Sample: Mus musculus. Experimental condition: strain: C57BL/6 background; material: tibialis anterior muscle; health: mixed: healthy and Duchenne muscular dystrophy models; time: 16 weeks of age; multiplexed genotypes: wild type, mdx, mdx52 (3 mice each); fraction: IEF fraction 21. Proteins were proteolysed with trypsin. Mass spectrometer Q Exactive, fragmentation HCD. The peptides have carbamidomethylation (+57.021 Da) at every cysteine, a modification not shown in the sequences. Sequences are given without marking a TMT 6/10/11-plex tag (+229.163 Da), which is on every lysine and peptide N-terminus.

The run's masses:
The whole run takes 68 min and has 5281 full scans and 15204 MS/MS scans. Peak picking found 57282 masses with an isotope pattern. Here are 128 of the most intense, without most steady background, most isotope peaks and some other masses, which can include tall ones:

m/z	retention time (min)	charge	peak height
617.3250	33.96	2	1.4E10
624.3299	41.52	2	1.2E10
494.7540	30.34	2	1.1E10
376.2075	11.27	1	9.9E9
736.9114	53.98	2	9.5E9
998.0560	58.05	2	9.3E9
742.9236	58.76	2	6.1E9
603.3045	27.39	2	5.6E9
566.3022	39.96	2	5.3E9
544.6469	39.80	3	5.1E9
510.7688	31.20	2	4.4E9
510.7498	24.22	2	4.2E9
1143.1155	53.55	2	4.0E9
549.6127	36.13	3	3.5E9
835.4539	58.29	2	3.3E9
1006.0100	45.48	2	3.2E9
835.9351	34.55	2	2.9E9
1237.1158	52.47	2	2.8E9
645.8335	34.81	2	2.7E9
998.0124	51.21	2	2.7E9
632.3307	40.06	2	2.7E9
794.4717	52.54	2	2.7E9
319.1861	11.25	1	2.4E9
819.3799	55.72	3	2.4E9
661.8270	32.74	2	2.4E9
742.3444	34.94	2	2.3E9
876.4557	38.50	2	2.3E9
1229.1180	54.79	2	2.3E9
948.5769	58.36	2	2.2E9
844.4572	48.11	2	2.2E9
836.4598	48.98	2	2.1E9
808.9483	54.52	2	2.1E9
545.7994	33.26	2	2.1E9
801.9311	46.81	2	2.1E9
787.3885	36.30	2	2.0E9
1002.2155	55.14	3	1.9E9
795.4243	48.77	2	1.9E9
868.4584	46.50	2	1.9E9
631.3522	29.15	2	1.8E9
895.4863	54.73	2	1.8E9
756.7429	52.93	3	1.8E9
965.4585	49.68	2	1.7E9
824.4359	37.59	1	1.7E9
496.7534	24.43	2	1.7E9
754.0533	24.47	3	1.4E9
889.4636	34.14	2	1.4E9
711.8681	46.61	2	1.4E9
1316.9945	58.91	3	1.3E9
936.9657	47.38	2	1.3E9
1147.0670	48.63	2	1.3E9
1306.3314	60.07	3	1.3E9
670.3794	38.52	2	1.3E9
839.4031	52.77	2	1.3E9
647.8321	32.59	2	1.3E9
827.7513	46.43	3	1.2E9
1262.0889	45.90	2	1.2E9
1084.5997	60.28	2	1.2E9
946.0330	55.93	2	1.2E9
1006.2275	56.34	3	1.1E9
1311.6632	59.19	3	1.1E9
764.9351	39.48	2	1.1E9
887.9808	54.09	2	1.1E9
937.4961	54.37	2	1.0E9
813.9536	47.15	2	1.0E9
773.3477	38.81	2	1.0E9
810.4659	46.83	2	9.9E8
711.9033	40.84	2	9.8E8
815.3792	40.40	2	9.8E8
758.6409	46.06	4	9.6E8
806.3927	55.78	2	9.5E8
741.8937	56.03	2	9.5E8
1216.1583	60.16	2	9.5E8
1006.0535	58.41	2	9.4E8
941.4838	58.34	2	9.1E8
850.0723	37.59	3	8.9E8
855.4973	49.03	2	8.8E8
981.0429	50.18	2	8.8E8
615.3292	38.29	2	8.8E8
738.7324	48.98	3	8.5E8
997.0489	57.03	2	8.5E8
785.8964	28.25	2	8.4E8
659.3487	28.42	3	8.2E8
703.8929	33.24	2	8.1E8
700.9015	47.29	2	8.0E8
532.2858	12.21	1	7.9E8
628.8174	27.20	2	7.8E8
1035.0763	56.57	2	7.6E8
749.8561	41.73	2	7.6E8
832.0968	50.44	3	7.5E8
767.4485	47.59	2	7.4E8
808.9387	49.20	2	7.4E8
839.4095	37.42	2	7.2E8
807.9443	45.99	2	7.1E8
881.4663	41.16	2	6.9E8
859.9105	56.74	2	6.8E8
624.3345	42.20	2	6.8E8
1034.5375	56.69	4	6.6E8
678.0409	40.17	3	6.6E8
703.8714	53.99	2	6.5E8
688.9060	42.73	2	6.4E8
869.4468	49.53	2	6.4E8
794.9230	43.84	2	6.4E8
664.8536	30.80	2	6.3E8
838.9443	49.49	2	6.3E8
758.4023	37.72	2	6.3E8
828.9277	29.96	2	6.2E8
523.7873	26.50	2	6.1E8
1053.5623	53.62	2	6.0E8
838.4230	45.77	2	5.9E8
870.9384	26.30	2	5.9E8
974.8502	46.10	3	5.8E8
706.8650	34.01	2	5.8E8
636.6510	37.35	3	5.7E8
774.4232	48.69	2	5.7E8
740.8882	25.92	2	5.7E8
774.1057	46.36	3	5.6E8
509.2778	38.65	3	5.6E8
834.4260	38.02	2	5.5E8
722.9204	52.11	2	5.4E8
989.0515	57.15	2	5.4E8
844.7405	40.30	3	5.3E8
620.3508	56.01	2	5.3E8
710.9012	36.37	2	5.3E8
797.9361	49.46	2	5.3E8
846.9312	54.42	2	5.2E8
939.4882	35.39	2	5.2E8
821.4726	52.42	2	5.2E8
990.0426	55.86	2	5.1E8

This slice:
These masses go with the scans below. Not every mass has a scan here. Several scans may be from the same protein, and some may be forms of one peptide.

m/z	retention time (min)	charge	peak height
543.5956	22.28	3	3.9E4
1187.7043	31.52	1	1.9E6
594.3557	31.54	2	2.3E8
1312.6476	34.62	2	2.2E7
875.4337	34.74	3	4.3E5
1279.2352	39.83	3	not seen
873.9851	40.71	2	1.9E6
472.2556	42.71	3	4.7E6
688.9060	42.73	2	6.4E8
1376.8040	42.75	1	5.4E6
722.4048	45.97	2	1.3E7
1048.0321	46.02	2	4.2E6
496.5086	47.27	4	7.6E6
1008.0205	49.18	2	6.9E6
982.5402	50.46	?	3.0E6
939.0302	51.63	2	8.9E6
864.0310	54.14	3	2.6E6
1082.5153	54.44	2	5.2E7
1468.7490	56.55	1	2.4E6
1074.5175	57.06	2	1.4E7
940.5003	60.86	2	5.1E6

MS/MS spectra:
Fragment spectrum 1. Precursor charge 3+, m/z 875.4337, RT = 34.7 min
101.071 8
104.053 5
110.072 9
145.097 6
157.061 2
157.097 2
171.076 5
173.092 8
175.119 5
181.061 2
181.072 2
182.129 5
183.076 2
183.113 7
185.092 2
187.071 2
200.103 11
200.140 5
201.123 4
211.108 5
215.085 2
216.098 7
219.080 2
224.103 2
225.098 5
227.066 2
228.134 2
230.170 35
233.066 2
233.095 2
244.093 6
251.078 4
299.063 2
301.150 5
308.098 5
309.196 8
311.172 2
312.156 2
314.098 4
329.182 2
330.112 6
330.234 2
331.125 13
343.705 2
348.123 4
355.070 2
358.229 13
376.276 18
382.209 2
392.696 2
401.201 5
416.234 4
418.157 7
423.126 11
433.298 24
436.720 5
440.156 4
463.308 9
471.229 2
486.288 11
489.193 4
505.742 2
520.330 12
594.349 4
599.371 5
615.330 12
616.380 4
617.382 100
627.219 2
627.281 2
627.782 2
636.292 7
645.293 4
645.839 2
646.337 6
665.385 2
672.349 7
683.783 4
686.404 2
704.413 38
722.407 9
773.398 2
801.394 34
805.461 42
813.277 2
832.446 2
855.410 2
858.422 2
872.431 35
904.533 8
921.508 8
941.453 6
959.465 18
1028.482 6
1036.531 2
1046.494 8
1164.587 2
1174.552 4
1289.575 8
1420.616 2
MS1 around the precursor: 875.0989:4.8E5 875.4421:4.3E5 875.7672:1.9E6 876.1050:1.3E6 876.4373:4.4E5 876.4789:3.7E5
Sequences that fit: {"QQEGEASSQDMTAQVTSPSGK": 0.99}
Protein: Filamin-C (Flnc, Q8VHX6)
Peak assignments:
| m/z | ion |
|---|---|
| 376.276 | y1 +K |
| 433.298 | y2 +G |
| 520.330 | y3 +S |
| 617.382 | y4 +P |
| 309.196 | y4++ |
| 704.413 | y5 +S |
| 805.461 | y6 +T |
| 904.533 | y7 +V |
| 358.229 | b1 +Q |
| 486.288 | b2 +Q |
| 615.330 | b3 +E |
| 672.349 | b4 +G |
| 801.394 | b5 +E |
| 872.431 | b6 +A |
| 959.465 | b7 +S |
| 1046.494 | b8 +S |
| 1174.552 | b9 +Q |
| 1289.575 | b10 +D |
| 1420.616 | b11 +M |
| 599.371 | y4-H2O |
| 686.404 | y5-H2O |
| 343.705 | y5-H2O++ |
| 855.410 | b6-NH3 |
| 941.453 | b7-H2O |
| 1028.482 | b8-H2O |
| 330.234 | a1 |
| 773.398 | a5 |
| 145.097 | internal-TA-CO |
| 157.097 | internal-SP-CO |
| 173.092 | internal-TA |
| 183.113 | internal-VT-H2O |
| 185.092 | internal-SP |
| 187.071 | internal-EG |
| 200.103 | internal-AQ |
| 200.140 | internal-QV-CO |
| 201.123 | internal-VT |
| 215.085 | internal-MT-H2O |
| 216.098 | internal-SQ |
| 228.134 | internal-QV |
| 233.095 | internal-MT |
| 244.093 | internal-QD |
| 301.150 | internal-TAQ |
| 311.172 | internal-QVT-H2O |
| 329.182 | internal-QVT |
| 330.112 | internal-DMT-H2O |
| 331.125 | internal-SQD |
| 348.123 | internal-DMT |
| 418.157 | internal-SSQD |
| 101.071 | imm(Q) |
| 104.053 | imm(M) |
| 230.170 | cleaved tag |

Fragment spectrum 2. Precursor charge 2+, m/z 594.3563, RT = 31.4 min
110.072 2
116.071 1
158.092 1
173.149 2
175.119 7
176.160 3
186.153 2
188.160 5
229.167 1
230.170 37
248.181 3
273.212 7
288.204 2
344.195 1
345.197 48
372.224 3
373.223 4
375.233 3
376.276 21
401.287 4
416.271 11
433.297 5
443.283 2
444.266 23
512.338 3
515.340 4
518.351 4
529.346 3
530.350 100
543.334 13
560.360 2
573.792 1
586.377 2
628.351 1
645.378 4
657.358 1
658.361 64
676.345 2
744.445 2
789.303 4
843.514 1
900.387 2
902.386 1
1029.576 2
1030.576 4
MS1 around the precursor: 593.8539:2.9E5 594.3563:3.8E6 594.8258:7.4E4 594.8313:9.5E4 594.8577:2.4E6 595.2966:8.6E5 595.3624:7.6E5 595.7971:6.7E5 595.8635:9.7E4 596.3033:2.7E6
Sequences that fit: {"DVVDPGK": 0.99}
Protein: Filamin-C (Flnc, Q8VHX6)
Peak assignments:
| m/z | ion |
|---|---|
| 376.276 | y1 +K |
| 433.297 | y2 +G |
| 530.350 | y3 +P |
| 645.378 | y4 +D |
| 744.445 | y5 +V |
| 843.514 | y6 +V |
| 345.197 | b1 +D |
| 444.266 | b2 +V |
| 543.334 | b3 +V |
| 658.361 | b4 +D |
| 512.338 | y3-H2O |
| 628.351 | y4-NH3 |
| 416.271 | a2 |
| 515.340 | a3 |
| 230.170 | cleaved tag |

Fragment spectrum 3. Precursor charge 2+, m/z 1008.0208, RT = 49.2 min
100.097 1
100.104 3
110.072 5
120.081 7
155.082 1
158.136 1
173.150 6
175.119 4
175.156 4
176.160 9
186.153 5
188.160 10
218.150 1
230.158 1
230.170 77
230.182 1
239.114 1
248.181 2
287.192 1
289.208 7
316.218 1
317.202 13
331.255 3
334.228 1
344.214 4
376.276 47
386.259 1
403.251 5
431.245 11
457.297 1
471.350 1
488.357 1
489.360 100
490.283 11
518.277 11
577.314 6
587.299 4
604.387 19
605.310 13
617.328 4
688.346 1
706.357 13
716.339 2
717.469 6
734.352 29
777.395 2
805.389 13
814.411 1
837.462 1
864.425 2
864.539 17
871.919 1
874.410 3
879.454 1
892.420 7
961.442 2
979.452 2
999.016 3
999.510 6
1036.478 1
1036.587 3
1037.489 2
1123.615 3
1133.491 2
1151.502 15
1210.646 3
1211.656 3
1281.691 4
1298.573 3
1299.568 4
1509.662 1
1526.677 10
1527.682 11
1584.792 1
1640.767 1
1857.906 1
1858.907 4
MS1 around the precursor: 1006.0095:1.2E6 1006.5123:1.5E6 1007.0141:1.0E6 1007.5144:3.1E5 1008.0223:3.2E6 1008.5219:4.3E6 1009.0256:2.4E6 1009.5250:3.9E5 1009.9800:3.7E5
Sequences that fit: {"SNSSEASSGDFLDLK": 0.99}
Protein: Jupiter microtubule associated homolog 1 (Jpt1, P97825)
Peak assignments:
| m/z | ion |
|---|---|
| 376.276 | y1 +K |
| 489.360 | y2 +L |
| 604.387 | y3 +D |
| 717.469 | y4 +L |
| 864.539 | y5 +F |
| 1036.587 | y7 +GD |
| 1123.615 | y8 +S |
| 1210.646 | y9 +S |
| 1281.691 | y10 +A |
| 1584.792 | y13 +SSE |
| 317.202 | b1 +S |
| 431.245 | b2 +N |
| 518.277 | b3 +S |
| 605.310 | b4 +S |
| 734.352 | b5 +E |
| 805.389 | b6 +A |
| 892.420 | b7 +S |
| 979.452 | b8 +S |
| 1036.478 | b9 +G |
| 1151.502 | b10 +D |
| 1298.573 | b11 +F |
| 1526.677 | b13 +LD |
| 471.350 | y2-H2O |
| 587.299 | b4-H2O |
| 716.339 | b5-H2O |
| 874.410 | b7-H2O |
| 961.442 | b8-H2O |
| 1133.491 | b10-H2O |
| 1509.662 | b13-NH3 |
| 289.208 | a1 |
| 403.251 | a2 |
| 490.283 | a3 |
| 577.314 | a4 |
| 706.357 | a5 |
| 777.395 | a6 |
| 864.425 | a7 |
| 999.016 | precursor-H2O++ |
| 999.510 | precursor-NH3++ |
| 120.081 | imm(F) |
| 230.170 | cleaved tag |
| 1211.656 | y9 M+1 |
| 1299.568 | b11 M+1 |
| 1527.682 | b13 M+1 |

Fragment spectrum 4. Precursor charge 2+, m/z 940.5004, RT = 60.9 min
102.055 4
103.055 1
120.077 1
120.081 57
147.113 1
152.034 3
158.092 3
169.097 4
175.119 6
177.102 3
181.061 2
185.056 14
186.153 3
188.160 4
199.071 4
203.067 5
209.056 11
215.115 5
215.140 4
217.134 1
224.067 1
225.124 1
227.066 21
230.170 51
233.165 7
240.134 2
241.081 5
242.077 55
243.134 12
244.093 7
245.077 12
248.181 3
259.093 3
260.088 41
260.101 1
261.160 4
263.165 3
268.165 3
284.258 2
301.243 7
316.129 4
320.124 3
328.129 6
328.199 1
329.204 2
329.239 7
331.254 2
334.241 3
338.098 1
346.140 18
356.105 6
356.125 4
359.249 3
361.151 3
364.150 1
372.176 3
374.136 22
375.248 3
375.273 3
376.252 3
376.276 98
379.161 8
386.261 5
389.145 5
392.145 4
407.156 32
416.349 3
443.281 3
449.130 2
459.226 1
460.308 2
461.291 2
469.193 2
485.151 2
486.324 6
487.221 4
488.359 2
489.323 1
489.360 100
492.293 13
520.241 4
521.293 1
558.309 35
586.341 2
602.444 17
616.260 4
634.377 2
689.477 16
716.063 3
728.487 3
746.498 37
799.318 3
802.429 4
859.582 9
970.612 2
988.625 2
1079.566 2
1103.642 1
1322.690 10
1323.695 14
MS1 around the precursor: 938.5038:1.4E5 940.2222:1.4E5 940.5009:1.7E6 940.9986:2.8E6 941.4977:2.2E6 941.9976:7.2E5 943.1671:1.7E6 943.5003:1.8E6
Sequences that fit: {"VGGDPFPAVFGDFLGR": 0.60}
Protein: Filamin-C (Flnc, Q8VHX6), if the peptide is right
Peak assignments:
| m/z | ion |
|---|---|
| 175.119 | y1 +R |
| 492.293 | y4 +FLG |
| 1322.690 | y12 |
| 329.239 | b1 +V |
| 386.261 | b2 +G |
| 443.281 | b3 +G |
| 558.309 | b4 +D |
| 802.429 | b6 +PF |
| 158.092 | y1-NH3 |
| 215.115 | y2-NH3 |
| 328.199 | y3-NH3 |
| 301.243 | a1 |
| 120.081 | imm(F) |
| 230.170 | cleaved tag |
| 1323.695 | y12 M+1 |

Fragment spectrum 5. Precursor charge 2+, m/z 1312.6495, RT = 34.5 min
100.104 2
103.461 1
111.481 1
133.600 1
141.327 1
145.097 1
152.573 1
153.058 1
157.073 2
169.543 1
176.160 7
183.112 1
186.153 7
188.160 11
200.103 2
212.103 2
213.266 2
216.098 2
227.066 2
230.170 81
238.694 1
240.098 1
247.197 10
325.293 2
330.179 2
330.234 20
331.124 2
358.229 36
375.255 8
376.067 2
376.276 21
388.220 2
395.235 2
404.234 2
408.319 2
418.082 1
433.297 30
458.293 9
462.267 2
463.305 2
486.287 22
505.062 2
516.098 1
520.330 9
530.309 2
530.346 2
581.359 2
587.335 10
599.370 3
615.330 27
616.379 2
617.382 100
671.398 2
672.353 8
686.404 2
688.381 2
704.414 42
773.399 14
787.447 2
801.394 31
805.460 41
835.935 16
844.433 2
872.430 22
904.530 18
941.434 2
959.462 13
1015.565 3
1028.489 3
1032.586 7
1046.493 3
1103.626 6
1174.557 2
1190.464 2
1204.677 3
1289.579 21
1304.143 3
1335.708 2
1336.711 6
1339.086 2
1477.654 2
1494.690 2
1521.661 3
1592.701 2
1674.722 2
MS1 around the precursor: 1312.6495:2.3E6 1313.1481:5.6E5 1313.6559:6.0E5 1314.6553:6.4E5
The same neutral mass as scan 1, at another charge and at about the same time. Shared peaks include that scan's b10, y1, y2, y3, y4, y5, y6 and y7.
Sequences that fit: {"QQEGEASSQDMTAQVTSPSGK": 0.99}
Protein: Filamin-C (Flnc, Q8VHX6)
Peak assignments:
| m/z | ion |
|---|---|
| 376.276 | y1 +K |
| 433.297 | y2 +G |
| 520.330 | y3 +S |
| 617.382 | y4 +P |
| 704.414 | y5 +S |
| 805.460 | y6 +T |
| 904.530 | y7 +V |
| 1032.586 | y8 +Q |
| 1103.626 | y9 +A |
| 1204.677 | y10 +T |
| 1335.708 | y11 +M |
| 358.229 | b1 +Q |
| 486.287 | b2 +Q |
| 615.330 | b3 +E |
| 672.353 | b4 +G |
| 801.394 | b5 +E |
| 872.430 | b6 +A |
| 959.462 | b7 +S |
| 1046.493 | b8 +S |
| 1174.557 | b9 +Q |
| 1289.579 | b10 +D |
| 1521.661 | b12 +MT |
| 1592.701 | b13 +A |
| 599.370 | y4-H2O |
| 686.404 | y5-H2O |
| 787.447 | y6-H2O |
| 1015.565 | y8-NH3 |
| 1028.489 | b8-H2O |
| 330.234 | a1 |
| 458.293 | a2 |
| 587.335 | a3 |
| 773.399 | a5 |
| 844.433 | a6 |
| 1304.143 | precursor-NH3++ |
| 200.103 | internal-AQ |
| 216.098 | internal-SQ |
| 331.124 | internal-SQD |
| 230.170 | cleaved tag |

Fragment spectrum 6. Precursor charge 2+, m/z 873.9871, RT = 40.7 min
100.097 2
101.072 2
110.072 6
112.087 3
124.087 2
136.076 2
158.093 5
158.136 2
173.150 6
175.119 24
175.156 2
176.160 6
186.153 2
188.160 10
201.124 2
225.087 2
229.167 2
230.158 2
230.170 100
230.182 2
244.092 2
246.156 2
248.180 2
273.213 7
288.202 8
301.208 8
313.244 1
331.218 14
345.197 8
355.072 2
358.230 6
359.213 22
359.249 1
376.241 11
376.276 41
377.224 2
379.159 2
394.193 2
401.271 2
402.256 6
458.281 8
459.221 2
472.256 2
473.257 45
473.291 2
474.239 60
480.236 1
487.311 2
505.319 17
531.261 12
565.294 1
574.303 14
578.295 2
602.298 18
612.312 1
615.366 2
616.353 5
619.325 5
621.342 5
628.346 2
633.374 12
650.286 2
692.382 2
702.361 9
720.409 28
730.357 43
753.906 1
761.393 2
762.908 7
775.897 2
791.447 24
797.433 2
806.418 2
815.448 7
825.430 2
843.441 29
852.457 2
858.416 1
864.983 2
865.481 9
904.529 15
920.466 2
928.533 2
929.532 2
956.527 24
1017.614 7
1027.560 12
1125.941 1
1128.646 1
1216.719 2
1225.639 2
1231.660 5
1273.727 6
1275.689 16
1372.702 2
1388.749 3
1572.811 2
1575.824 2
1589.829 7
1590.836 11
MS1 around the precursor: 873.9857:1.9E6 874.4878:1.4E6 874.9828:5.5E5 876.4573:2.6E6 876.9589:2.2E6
Sequences that fit: {"EDGAQLLASQEK": 0.99}
Protein: Large ribosomal subunit protein mL65 (Mrps30, Q9D0G0)
Peak assignments:
| m/z | ion |
|---|---|
| 376.276 | y1 +K |
| 505.319 | y2 +E |
| 633.374 | y3 +Q |
| 720.409 | y4 +S |
| 791.447 | y5 +A |
| 904.529 | y6 +L |
| 1017.614 | y7 +L |
| 1216.719 | y9 +AQ |
| 1273.727 | y10 +G |
| 1388.749 | y11 +D |
| 359.213 | b1 +E |
| 474.239 | b2 +D |
| 531.261 | b3 +G |
| 602.298 | b4 +A |
| 730.357 | b5 +Q |
| 843.441 | b6 +L |
| 956.527 | b7 +L |
| 1027.560 | b8 +A |
| 359.249 | y1-NH3 |
| 487.311 | y2-H2O |
| 615.366 | y3-H2O |
| 616.353 | y3-NH3 |
| 1128.646 | y8-NH3 |
| 825.430 | b6-H2O |
| 331.218 | a1 |
| 574.303 | a4 |
| 702.361 | a5 |
| 815.448 | a6 |
| 928.533 | a7 |
| 864.983 | precursor-H2O++ |
| 244.092 | internal-DGA |
| 101.072 | imm(Q) |
| 230.170 | cleaved tag |

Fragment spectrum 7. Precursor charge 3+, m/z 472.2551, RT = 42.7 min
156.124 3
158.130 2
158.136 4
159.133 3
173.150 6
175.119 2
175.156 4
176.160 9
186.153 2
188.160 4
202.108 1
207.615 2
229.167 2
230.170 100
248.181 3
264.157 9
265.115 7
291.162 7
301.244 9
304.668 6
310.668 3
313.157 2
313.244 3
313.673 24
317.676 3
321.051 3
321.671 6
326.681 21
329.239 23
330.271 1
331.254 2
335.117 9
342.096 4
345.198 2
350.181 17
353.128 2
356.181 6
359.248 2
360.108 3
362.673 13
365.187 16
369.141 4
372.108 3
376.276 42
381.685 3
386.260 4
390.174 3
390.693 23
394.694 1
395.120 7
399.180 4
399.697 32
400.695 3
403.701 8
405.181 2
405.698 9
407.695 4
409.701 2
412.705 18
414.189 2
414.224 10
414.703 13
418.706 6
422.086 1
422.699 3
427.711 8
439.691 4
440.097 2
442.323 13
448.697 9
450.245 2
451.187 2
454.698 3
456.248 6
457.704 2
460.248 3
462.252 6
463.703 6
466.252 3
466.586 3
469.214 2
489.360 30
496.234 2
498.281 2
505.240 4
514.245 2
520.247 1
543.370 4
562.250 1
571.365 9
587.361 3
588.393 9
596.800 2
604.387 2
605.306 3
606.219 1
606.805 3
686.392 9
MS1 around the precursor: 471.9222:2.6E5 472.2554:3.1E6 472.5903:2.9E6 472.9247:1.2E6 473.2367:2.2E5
Sequences that fit: {"VLEDSDLK and a calcium ion in place of two protons (+37.947 Da), position not fixed by the fragments": 0.90}
Protein: Endoplasmic reticulum chaperone BiP (Hspa5, P20029)
Peak assignments:
| m/z | ion |
|---|---|
| 376.276 | y1 +K |
| 489.360 | y2 +L |
| 321.671 | y3++ +D(ca) |
| 365.187 | y4++ +S |
| 422.699 | y5++ +D |
| 329.239 | b1 +V |
| 442.323 | b2 +L |
| 571.365 | b3 +E |
| 686.392 | b4 +D |
| 359.248 | y1-NH3 |
| 313.157 | y3-NH3++ |
| 356.181 | y4-H2O++ |
| 414.189 | y5-NH3++ |
| 301.244 | a1 |
| 543.370 | a3 |
| 466.252 | precursor-H2O+++ |
| 230.170 | cleaved tag |
| 466.586 | precursor-H2O+++ M+1 |

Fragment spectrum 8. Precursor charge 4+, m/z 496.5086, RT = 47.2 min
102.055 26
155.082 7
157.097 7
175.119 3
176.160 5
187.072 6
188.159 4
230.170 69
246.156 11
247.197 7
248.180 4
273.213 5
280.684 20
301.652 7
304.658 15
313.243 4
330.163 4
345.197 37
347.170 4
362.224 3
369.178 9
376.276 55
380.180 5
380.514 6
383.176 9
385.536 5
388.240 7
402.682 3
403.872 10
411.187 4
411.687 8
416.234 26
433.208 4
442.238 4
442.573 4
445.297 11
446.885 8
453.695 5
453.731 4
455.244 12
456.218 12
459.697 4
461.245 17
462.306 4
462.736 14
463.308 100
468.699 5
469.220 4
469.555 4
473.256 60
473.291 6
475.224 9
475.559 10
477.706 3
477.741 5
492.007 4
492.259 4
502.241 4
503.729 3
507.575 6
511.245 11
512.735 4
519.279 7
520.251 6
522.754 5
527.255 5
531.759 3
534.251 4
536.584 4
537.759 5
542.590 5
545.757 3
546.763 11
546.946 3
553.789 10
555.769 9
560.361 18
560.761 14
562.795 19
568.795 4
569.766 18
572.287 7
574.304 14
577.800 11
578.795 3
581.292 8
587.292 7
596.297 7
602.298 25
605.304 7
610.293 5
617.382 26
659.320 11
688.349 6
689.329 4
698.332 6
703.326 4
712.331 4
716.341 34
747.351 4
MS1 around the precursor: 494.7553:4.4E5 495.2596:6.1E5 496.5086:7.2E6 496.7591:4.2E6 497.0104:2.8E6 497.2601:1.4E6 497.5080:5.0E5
Sequences that fit: {"DAGEGGLSLAVEGPSK, carrying a calcium ion in place of two protons (+37.947 Da) at an undetermined site": 0.90}
Protein: Filamin-C (Flnc, Q8VHX6)
Peak assignments:
| m/z | ion |
|---|---|
| 376.276 | y1 +K |
| 463.308 | y2 +S |
| 560.361 | y3 +P |
| 280.684 | y3++ |
| 617.382 | y4 +G |
| 477.741 | y7++ +AVE(ca) |
| 577.800 | y9++ +SL |
| 345.197 | b1 +D |
| 416.234 | b2 +A |
| 473.256 | b3 +G |
| 602.298 | b4 +E |
| 659.320 | b5 +G |
| 716.341 | b6 +G |
| 445.297 | y2-H2O |
| 568.795 | y9-H2O++ |
| 455.244 | b3-H2O |
| 698.332 | b6-H2O |
| 388.240 | a2 |
| 574.304 | a4 |
| 688.349 | a6 |
| 492.007 | precursor-H2O++++ |
| 155.082 | internal-GP |
| 187.072 | internal-GE |
| 102.055 | imm(E) |
| 230.170 | cleaved tag |
| 492.259 | precursor-H2O++++ M+1 |

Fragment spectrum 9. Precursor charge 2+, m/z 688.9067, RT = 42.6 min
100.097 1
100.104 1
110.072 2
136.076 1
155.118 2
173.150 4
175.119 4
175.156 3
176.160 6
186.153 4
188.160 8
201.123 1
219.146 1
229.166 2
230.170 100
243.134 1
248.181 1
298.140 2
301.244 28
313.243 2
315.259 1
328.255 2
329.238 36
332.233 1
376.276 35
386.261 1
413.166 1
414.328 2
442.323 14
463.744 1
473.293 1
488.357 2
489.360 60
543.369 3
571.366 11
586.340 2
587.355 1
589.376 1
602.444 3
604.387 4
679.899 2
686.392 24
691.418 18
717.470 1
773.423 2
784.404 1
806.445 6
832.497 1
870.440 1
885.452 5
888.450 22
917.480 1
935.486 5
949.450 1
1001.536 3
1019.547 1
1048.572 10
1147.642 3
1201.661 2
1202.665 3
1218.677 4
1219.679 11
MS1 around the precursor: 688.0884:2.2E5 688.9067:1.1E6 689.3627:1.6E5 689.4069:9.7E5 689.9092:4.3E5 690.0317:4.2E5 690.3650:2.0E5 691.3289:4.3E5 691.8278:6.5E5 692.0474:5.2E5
Relative to scan 7, this peptide measures about 37.94 Da lighter. The peaks in common include that scan's b1, b2, b3, b4, y1 and y2.
Sequences that fit: {"VLEDSDLK": 0.99}
Protein: Endoplasmic reticulum chaperone BiP (Hspa5, P20029)
Peak assignments:
| m/z | ion |
|---|---|
| 376.276 | y1 +K |
| 489.360 | y2 +L |
| 604.387 | y3 +D |
| 691.418 | y4 +S |
| 806.445 | y5 +D |
| 935.486 | y6 +E |
| 1048.572 | y7 +L |
| 329.238 | b1 +V |
| 442.323 | b2 +L |
| 571.366 | b3 +E |
| 686.392 | b4 +D |
| 773.423 | b5 +S |
| 888.450 | b6 +D |
| 1001.536 | b7 +L |
| 587.355 | y3-NH3 |
| 917.480 | y6-H2O |
| 870.440 | b6-H2O |
| 301.244 | a1 |
| 414.328 | a2 |
| 543.369 | a3 |
| 679.899 | precursor-H2O++ |
| 243.134 | internal-LE |
| 230.170 | cleaved tag |

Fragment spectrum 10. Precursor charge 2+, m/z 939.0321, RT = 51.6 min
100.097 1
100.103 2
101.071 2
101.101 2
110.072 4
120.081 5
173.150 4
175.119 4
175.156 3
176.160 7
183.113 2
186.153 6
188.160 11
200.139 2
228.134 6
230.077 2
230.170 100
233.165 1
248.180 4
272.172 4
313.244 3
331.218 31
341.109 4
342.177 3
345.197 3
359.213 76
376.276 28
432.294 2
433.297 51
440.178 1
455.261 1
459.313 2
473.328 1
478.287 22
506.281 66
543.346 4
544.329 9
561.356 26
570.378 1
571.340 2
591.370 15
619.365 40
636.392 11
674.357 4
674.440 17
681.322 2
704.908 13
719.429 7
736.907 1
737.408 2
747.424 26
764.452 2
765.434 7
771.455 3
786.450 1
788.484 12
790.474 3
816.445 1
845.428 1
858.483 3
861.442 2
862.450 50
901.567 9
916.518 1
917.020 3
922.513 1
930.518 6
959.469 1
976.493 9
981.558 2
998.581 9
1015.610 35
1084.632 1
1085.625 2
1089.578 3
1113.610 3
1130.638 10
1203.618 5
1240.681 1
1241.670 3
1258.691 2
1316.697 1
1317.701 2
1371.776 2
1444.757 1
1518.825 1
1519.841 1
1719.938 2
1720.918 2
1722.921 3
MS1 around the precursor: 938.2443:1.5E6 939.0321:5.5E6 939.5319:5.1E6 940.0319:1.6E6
Sequences that fit: {"EFLQN(deam)NLNLQGK": 0.99}
Protein: Ryanodine receptor 1 (Ryr1, E9PZQ0)
Peak assignments:
| m/z | ion |
|---|---|
| 376.276 | y1 +K |
| 433.297 | y2 +G |
| 561.356 | y3 +Q |
| 674.440 | y4 +L |
| 788.484 | y5 +N |
| 901.567 | y6 +L |
| 1015.610 | y7 +N |
| 1130.638 | y8 +N(deam) |
| 1258.691 | y9 +Q |
| 1371.776 | y10 +L |
| 359.213 | b1 +E |
| 506.281 | b2 +F |
| 619.365 | b3 +L |
| 747.424 | b4 +Q |
| 862.450 | b5 +N(deam) |
| 976.493 | b6 +N |
| 1089.578 | b7 +L |
| 1203.618 | b8 +N |
| 1316.697 | b9 +L |
| 1444.757 | b10 +Q |
| 543.346 | y3-H2O |
| 544.329 | y3-NH3 |
| 771.455 | y5-NH3 |
| 998.581 | y7-NH3 |
| 1113.610 | y8-NH3 |
| 1241.670 | y9-NH3 |
| 845.428 | b5-NH3 |
| 959.469 | b6-NH3 |
| 331.218 | a1 |
| 478.287 | a2 |
| 591.370 | a3 |
| 719.429 | a4 |
| 930.518 | precursor-NH3++ |
| 200.139 | internal-NL-CO |
| 228.134 | internal-NL |
| 230.077 | internal-N(deam)N |
| 342.177 | internal-NLN |
| 455.261 | internal-NLNL |
| 101.071 | imm(Q) |
| 120.081 | imm(F) |
| 230.170 | cleaved tag |

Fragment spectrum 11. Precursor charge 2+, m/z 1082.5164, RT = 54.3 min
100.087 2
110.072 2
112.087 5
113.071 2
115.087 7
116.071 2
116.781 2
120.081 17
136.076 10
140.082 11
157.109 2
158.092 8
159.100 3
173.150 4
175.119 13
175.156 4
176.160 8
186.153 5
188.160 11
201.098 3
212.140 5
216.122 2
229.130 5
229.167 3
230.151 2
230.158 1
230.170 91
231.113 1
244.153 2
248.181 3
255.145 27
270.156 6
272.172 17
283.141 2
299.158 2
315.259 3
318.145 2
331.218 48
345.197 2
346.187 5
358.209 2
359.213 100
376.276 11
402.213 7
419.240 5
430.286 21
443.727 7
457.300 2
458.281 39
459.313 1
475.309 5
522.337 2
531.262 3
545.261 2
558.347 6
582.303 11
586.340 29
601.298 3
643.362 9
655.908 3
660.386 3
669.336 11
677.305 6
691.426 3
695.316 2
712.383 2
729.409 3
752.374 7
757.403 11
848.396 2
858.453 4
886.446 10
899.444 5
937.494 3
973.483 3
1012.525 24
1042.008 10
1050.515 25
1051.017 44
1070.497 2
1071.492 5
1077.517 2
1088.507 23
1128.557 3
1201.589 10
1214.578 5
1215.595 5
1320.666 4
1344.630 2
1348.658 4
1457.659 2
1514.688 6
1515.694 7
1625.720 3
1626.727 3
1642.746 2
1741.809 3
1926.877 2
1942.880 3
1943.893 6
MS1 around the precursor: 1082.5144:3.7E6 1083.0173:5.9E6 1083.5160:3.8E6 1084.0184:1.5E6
Sequences that fit: {"EVQGNESDLFM(ox)SYFPR": 0.99}
Protein: Macrophage-capping protein (Capg, P24452)
Peak assignments:
| m/z | ion |
|---|---|
| 175.119 | y1 +R |
| 272.172 | y2 +P |
| 419.240 | y3 +F |
| 582.303 | y4 +Y |
| 669.336 | y5 +S |
| 359.213 | b1 +E |
| 458.281 | b2 +V |
| 586.340 | b3 +Q |
| 643.362 | b4 +G |
| 757.403 | b5 +N |
| 886.446 | b6 +E |
| 973.483 | b7 +S |
| 1088.507 | b8 +D |
| 1201.589 | b9 +L |
| 1348.658 | b10 +F |
| 157.109 | y1-H2O |
| 158.092 | y1-NH3 |
| 255.145 | y2-NH3 |
| 402.213 | y3-NH3 |
| 752.374 | y6-CH4SO |
| 899.444 | y7-CH4SO |
| 1012.525 | y8-CH4SO |
| 1214.578 | y10-CH4SO |
| 695.316 | y11-H2O++ |
| 1514.688 | y13-CH4SO |
| 1642.746 | y14-CH4SO |
| 1741.809 | y15-CH4SO |
| 1070.497 | b8-H2O |
| 331.218 | a1 |
| 430.286 | a2 |
| 558.347 | a3 |
| 729.409 | a5 |
| 858.453 | a6 |
| 1320.666 | a10 |
| 1050.515 | precursor-CH4SO++ |
| 112.087 | imm(R-NH3) |
| 120.081 | imm(F) |
| 136.076 | imm(Y) |
| 230.170 | cleaved tag |
| 1051.017 | precursor-CH4SO++ M+1 |
| 1515.694 | y13-CH4SO M+1 |

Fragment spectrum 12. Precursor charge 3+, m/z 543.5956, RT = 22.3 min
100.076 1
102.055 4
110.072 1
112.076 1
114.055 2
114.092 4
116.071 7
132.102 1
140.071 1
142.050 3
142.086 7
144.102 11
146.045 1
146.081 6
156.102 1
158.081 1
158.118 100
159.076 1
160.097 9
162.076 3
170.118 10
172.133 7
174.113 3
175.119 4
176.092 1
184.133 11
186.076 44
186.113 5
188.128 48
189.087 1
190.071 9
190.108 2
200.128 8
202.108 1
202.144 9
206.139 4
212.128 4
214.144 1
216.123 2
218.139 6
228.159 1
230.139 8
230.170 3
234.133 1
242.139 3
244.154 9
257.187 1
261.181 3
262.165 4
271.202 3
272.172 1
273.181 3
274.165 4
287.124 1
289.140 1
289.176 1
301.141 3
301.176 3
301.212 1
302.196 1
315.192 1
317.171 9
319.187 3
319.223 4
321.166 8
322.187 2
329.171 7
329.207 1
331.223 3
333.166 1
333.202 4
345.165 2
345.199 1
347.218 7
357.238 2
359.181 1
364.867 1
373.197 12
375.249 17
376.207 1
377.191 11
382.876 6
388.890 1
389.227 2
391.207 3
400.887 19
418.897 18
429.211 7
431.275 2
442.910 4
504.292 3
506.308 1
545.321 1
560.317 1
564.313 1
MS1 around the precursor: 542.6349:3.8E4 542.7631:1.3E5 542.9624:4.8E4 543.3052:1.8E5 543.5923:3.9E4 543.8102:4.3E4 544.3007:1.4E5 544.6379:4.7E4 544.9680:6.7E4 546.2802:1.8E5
Sequences that fit: unknown

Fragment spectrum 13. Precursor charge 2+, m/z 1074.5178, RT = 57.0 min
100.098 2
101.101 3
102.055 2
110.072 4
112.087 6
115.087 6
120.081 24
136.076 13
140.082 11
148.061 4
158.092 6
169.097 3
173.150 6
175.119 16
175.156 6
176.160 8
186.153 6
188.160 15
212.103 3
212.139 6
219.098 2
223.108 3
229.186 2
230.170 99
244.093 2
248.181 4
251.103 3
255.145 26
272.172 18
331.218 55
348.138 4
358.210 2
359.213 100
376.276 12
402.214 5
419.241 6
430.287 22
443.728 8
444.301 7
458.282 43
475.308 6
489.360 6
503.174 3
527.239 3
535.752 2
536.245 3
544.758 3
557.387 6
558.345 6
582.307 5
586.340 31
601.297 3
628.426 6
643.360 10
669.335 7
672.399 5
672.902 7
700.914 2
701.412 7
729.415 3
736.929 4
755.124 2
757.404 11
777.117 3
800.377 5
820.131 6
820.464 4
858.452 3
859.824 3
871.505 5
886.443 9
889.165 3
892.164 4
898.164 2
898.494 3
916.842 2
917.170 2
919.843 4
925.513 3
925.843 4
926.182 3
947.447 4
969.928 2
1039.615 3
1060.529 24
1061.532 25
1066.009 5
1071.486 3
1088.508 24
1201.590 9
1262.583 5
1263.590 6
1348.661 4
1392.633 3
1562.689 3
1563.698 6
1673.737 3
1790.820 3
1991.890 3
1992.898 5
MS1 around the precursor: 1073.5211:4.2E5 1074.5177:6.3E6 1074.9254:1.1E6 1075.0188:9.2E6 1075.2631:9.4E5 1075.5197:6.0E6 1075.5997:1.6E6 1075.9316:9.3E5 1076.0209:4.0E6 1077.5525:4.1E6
Against scan 11, the neutral mass is about 16.00 Da lighter. The peaks in common include scan 11's b8, b9, b10, y1, y2, y3, y4 and y5.
Sequences that fit: {"EVQGNESDLFMSYFPR": 0.99}
Protein: Macrophage-capping protein (Capg, P24452)
Peak assignments:
| m/z | ion |
|---|---|
| 175.119 | y1 +R |
| 272.172 | y2 +P |
| 419.241 | y3 +F |
| 582.307 | y4 +Y |
| 669.335 | y5 +S |
| 800.377 | y6 +M |
| 947.447 | y7 +F |
| 1060.529 | y8 +L |
| 1262.583 | y10 +SD |
| 1562.689 | y13 +GNE |
| 359.213 | b1 +E |
| 458.282 | b2 +V |
| 586.340 | b3 +Q |
| 643.360 | b4 +G |
| 757.404 | b5 +N |
| 886.443 | b6 +E |
| 1088.508 | b8 +SD |
| 1201.590 | b9 +L |
| 1348.661 | b10 +F |
| 158.092 | y1-NH3 |
| 255.145 | y2-NH3 |
| 402.214 | y3-NH3 |
| 1673.737 | y14-NH3 |
| 1071.486 | b8-NH3 |
| 331.218 | a1 |
| 430.287 | a2 |
| 558.345 | a3 |
| 729.415 | a5 |
| 858.452 | a6 |
| 1066.009 | precursor-NH3++ |
| 223.108 | internal-SY-CO |
| 244.093 | internal-NE |
| 251.103 | internal-SY |
| 102.055 | imm(E) |
| 112.087 | imm(R-NH3) |
| 120.081 | imm(F) |
| 136.076 | imm(Y) |
| 230.170 | cleaved tag |
| 1061.532 | y8 M+1 |
| 1263.590 | y10 M+1 |

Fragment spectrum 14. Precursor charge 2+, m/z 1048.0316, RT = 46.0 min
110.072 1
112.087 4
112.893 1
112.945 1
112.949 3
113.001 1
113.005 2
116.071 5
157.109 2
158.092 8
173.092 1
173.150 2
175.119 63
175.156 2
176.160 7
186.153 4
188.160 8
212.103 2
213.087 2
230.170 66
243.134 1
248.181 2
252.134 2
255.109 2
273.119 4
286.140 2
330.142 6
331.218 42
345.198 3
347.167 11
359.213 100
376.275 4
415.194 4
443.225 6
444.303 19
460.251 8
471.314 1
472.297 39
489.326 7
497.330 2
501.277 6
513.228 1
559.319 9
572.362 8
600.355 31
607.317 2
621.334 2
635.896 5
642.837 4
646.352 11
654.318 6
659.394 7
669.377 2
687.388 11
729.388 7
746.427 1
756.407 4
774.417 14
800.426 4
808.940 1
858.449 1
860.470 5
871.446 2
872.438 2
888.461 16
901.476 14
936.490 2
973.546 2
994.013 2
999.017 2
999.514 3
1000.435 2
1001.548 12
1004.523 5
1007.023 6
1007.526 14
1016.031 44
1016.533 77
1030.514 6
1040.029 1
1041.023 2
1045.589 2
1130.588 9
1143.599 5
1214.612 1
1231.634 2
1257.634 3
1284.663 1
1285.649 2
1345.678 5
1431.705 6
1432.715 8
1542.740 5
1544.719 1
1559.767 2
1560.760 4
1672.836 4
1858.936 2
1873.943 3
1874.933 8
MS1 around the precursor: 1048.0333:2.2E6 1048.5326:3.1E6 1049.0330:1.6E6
Sequences that fit: {"EIQSSNLETAM(ox)SVIGDR": 0.99}
Protein: Huntingtin-interacting protein K (Hypk, Q9CR41)
Peak assignments:
| m/z | ion |
|---|---|
| 175.119 | y1 +R |
| 347.167 | y3 +GD |
| 460.251 | y4 +I |
| 559.319 | y5 +V |
| 646.352 | y6 +S |
| 359.213 | b1 +E |
| 472.297 | b2 +I |
| 600.355 | b3 +Q |
| 687.388 | b4 +S |
| 774.417 | b5 +S |
| 888.461 | b6 +N |
| 1001.548 | b7 +L |
| 1130.588 | b8 +E |
| 1231.634 | b9 +T |
| 157.109 | y1-H2O |
| 158.092 | y1-NH3 |
| 273.119 | y2-NH3 |
| 330.142 | y3-NH3 |
| 443.225 | y4-NH3 |
| 729.388 | y7-CH4SO |
| 800.426 | y8-CH4SO |
| 901.476 | y9-CH4SO |
| 1030.514 | y10-CH4SO |
| 1143.599 | y11-CH4SO |
| 1559.767 | y15-CH4SO |
| 669.377 | b4-H2O |
| 756.407 | b5-H2O |
| 1214.612 | b9-NH3 |
| 1284.663 | b10-H2O |
| 1285.649 | b10-NH3 |
| 1431.705 | b11-H2O |
| 331.218 | a1 |
| 444.303 | a2 |
| 572.362 | a3 |
| 659.394 | a4 |
| 746.427 | a5 |
| 860.470 | a6 |
| 973.546 | a7 |
| 1016.031 | precursor-CH4SO++ |
| 173.092 | internal-TA |
| 243.134 | internal-LE |
| 286.140 | internal-IGD |
| 112.087 | imm(R-NH3) |
| 230.170 | cleaved tag |
| 1016.533 | precursor-CH4SO++ M+1 |
| 1432.715 | b11-H2O M+1 |

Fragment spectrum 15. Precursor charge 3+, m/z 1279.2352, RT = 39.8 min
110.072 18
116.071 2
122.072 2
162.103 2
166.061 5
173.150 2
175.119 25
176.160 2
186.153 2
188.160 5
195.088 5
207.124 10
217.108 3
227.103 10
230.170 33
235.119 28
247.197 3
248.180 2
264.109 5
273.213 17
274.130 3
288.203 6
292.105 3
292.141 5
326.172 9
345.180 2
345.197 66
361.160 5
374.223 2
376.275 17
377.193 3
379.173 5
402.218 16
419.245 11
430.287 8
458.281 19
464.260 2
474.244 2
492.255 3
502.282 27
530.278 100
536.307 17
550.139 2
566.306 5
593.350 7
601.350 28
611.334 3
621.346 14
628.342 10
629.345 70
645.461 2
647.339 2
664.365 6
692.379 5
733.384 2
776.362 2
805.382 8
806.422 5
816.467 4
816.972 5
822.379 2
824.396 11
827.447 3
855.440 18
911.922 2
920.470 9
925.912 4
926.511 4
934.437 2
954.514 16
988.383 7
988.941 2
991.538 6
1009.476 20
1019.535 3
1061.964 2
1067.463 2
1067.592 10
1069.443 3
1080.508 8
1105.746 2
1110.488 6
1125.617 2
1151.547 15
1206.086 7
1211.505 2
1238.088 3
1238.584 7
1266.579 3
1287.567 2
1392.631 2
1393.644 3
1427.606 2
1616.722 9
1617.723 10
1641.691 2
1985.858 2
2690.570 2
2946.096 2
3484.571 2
Sequences that fit: {"DGQVPEVLGCGCDPHGSISSQCDAAGQCQCK": 0.99}
Protein: Basement membrane-specific heparan sulfate proteoglycan core protein (Hspg2, Q05793)
Peak assignments:
| m/z | ion |
|---|---|
| 376.275 | y1 +K |
| 536.307 | y2 +C |
| 664.365 | y3 +Q |
| 824.396 | y4 +C |
| 1009.476 | y6 +GQ |
| 1080.508 | y7 +A |
| 1151.547 | y8 +A |
| 1266.579 | y9 +D |
| 1641.691 | y12 +SQC |
| 1985.858 | y16 |
| 1061.964 | y17++ +H |
| 1110.488 | y18++ +P |
| 345.197 | b1 +D |
| 402.218 | b2 +G |
| 530.278 | b3 +Q |
| 629.345 | b4 +V |
| 855.440 | b6 +PE |
| 954.514 | b7 +V |
| 1067.592 | b8 +L |
| 1616.722 | b13 |
| 925.912 | b15++ +PH |
| 647.339 | y3-NH3 |
| 611.334 | b4-H2O |
| 988.941 | b17-H2O++ |
| 374.223 | a2 |
| 502.282 | a3 |
| 601.350 | a4 |
| 827.447 | a6 |
| 926.511 | a7 |
| 195.088 | internal-HG |
| 207.124 | internal-PH-CO |
| 227.103 | internal-PE |
| 235.119 | internal-PH |
| 292.141 | internal-PHG |
| 326.172 | internal-VPE |
| 379.173 | internal-PHGS |
| 492.255 | internal-PHGSI |
| 110.072 | imm(H) |
| 230.170 | cleaved tag |
| 1617.723 | b13 M+1 |

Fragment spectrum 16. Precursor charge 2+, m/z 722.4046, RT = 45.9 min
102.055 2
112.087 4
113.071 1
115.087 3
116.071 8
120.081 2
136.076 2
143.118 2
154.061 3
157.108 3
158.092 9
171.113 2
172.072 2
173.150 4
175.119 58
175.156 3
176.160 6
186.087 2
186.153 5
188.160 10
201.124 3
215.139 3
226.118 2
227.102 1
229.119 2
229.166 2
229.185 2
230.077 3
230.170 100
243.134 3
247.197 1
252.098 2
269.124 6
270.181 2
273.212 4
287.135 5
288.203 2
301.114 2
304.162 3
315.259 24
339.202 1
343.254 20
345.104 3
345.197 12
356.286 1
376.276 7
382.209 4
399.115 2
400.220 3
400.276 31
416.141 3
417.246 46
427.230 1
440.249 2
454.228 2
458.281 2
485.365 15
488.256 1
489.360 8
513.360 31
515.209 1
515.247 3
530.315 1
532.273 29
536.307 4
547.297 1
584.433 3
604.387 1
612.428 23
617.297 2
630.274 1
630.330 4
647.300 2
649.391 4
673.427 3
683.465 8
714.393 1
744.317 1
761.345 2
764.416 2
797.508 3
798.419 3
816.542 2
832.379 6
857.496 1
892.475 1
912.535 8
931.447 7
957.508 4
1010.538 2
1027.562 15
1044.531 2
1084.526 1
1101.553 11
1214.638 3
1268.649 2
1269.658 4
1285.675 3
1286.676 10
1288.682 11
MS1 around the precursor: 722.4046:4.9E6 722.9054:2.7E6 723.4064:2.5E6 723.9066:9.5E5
Sequences that fit: {"IGIVANDDLER": 0.99}
Protein: Neuroblastoma amplified sequence (Nbas, E9Q411)
Peak assignments:
| m/z | ion |
|---|---|
| 175.119 | y1 +R |
| 304.162 | y2 +E |
| 417.246 | y3 +L |
| 532.273 | y4 +D |
| 647.300 | y5 +D |
| 761.345 | y6 +N |
| 832.379 | y7 +A |
| 931.447 | y8 +V |
| 1044.531 | y9 +I |
| 1101.553 | y10 +G |
| 343.254 | b1 +I |
| 400.276 | b2 +G |
| 513.360 | b3 +I |
| 612.428 | b4 +V |
| 683.465 | b5 +A |
| 797.508 | b6 +N |
| 912.535 | b7 +D |
| 1027.562 | b8 +D |
| 157.108 | y1-H2O |
| 158.092 | y1-NH3 |
| 287.135 | y2-NH3 |
| 400.220 | y3-NH3 |
| 515.247 | y4-NH3 |
| 630.274 | y5-NH3 |
| 744.317 | y6-NH3 |
| 1084.526 | y10-NH3 |
| 1010.538 | b8-NH3 |
| 315.259 | a1 |
| 485.365 | a3 |
| 584.433 | a4 |
| 143.118 | internal-GI-CO |
| 171.113 | internal-GI |
| 186.087 | internal-AN |
| 201.124 | internal-DL-CO |
| 215.139 | internal-LE-CO |
| 229.119 | internal-DL |
| 230.077 | internal-ND |
| 243.134 | internal-LE |
| 270.181 | internal-GIV |
| 301.114 | internal-AND |
| 345.104 | internal-NDD |
| 416.141 | internal-ANDD |
| 102.055 | imm(E) |
| 112.087 | imm(R-NH3) |
| 230.170 | cleaved tag |

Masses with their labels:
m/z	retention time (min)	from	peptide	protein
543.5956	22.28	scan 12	unlabelled	-
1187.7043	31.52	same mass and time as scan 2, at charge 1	DVVDPGK	Flnc
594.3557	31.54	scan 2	DVVDPGK	Flnc
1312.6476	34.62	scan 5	QQEGEASSQDMTAQVTSPSGK	Flnc
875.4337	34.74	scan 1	QQEGEASSQDMTAQVTSPSGK	Flnc
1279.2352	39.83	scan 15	DGQVPEVLGCGCDPHGSISSQCDAAGQCQCK	Hspg2
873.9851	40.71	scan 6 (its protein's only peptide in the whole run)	EDGAQLLASQEK	Mrps30 (rests on one peptide)
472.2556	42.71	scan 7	VLEDSDLK with a calcium ion in place of two protons (+37.947 Da) (unlocalised)	Hspa5
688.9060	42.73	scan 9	VLEDSDLK	Hspa5
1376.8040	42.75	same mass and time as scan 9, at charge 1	VLEDSDLK	Hspa5
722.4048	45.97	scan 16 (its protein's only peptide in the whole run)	IGIVANDDLER	Nbas (rests on one peptide)
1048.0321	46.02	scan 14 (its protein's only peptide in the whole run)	EIQSSNLETAM(ox)SVIGDR	Hypk (rests on one peptide)
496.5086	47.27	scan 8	DAGEGGLSLAVEGPSK with a calcium ion in place of two protons (+37.947 Da) (unlocalised)	Flnc
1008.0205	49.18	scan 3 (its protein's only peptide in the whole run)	SNSSEASSGDFLDLK	Jpt1 (rests on one peptide)
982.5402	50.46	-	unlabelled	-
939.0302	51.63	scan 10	EFLQN(deam)NLNLQGK	Ryr1
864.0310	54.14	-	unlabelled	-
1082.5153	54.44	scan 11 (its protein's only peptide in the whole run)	EVQGNESDLFM(ox)SYFPR	Capg (rests on one peptide)
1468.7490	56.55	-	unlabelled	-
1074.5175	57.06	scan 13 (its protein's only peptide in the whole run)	EVQGNESDLFMSYFPR	Capg (rests on one peptide)
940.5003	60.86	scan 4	VGGDPFPAVFGDFLGR (uncertain)	Flnc, if the peptide is right

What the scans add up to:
- Scans 1, 2, 5 and 8: 3 peptides of Filamin-C (Flnc, Q8VHX6). These scans cover residues 1440-1446, 1887-1902 and 2241-2261 of its 2726 residues. Scan 4 may belong here too.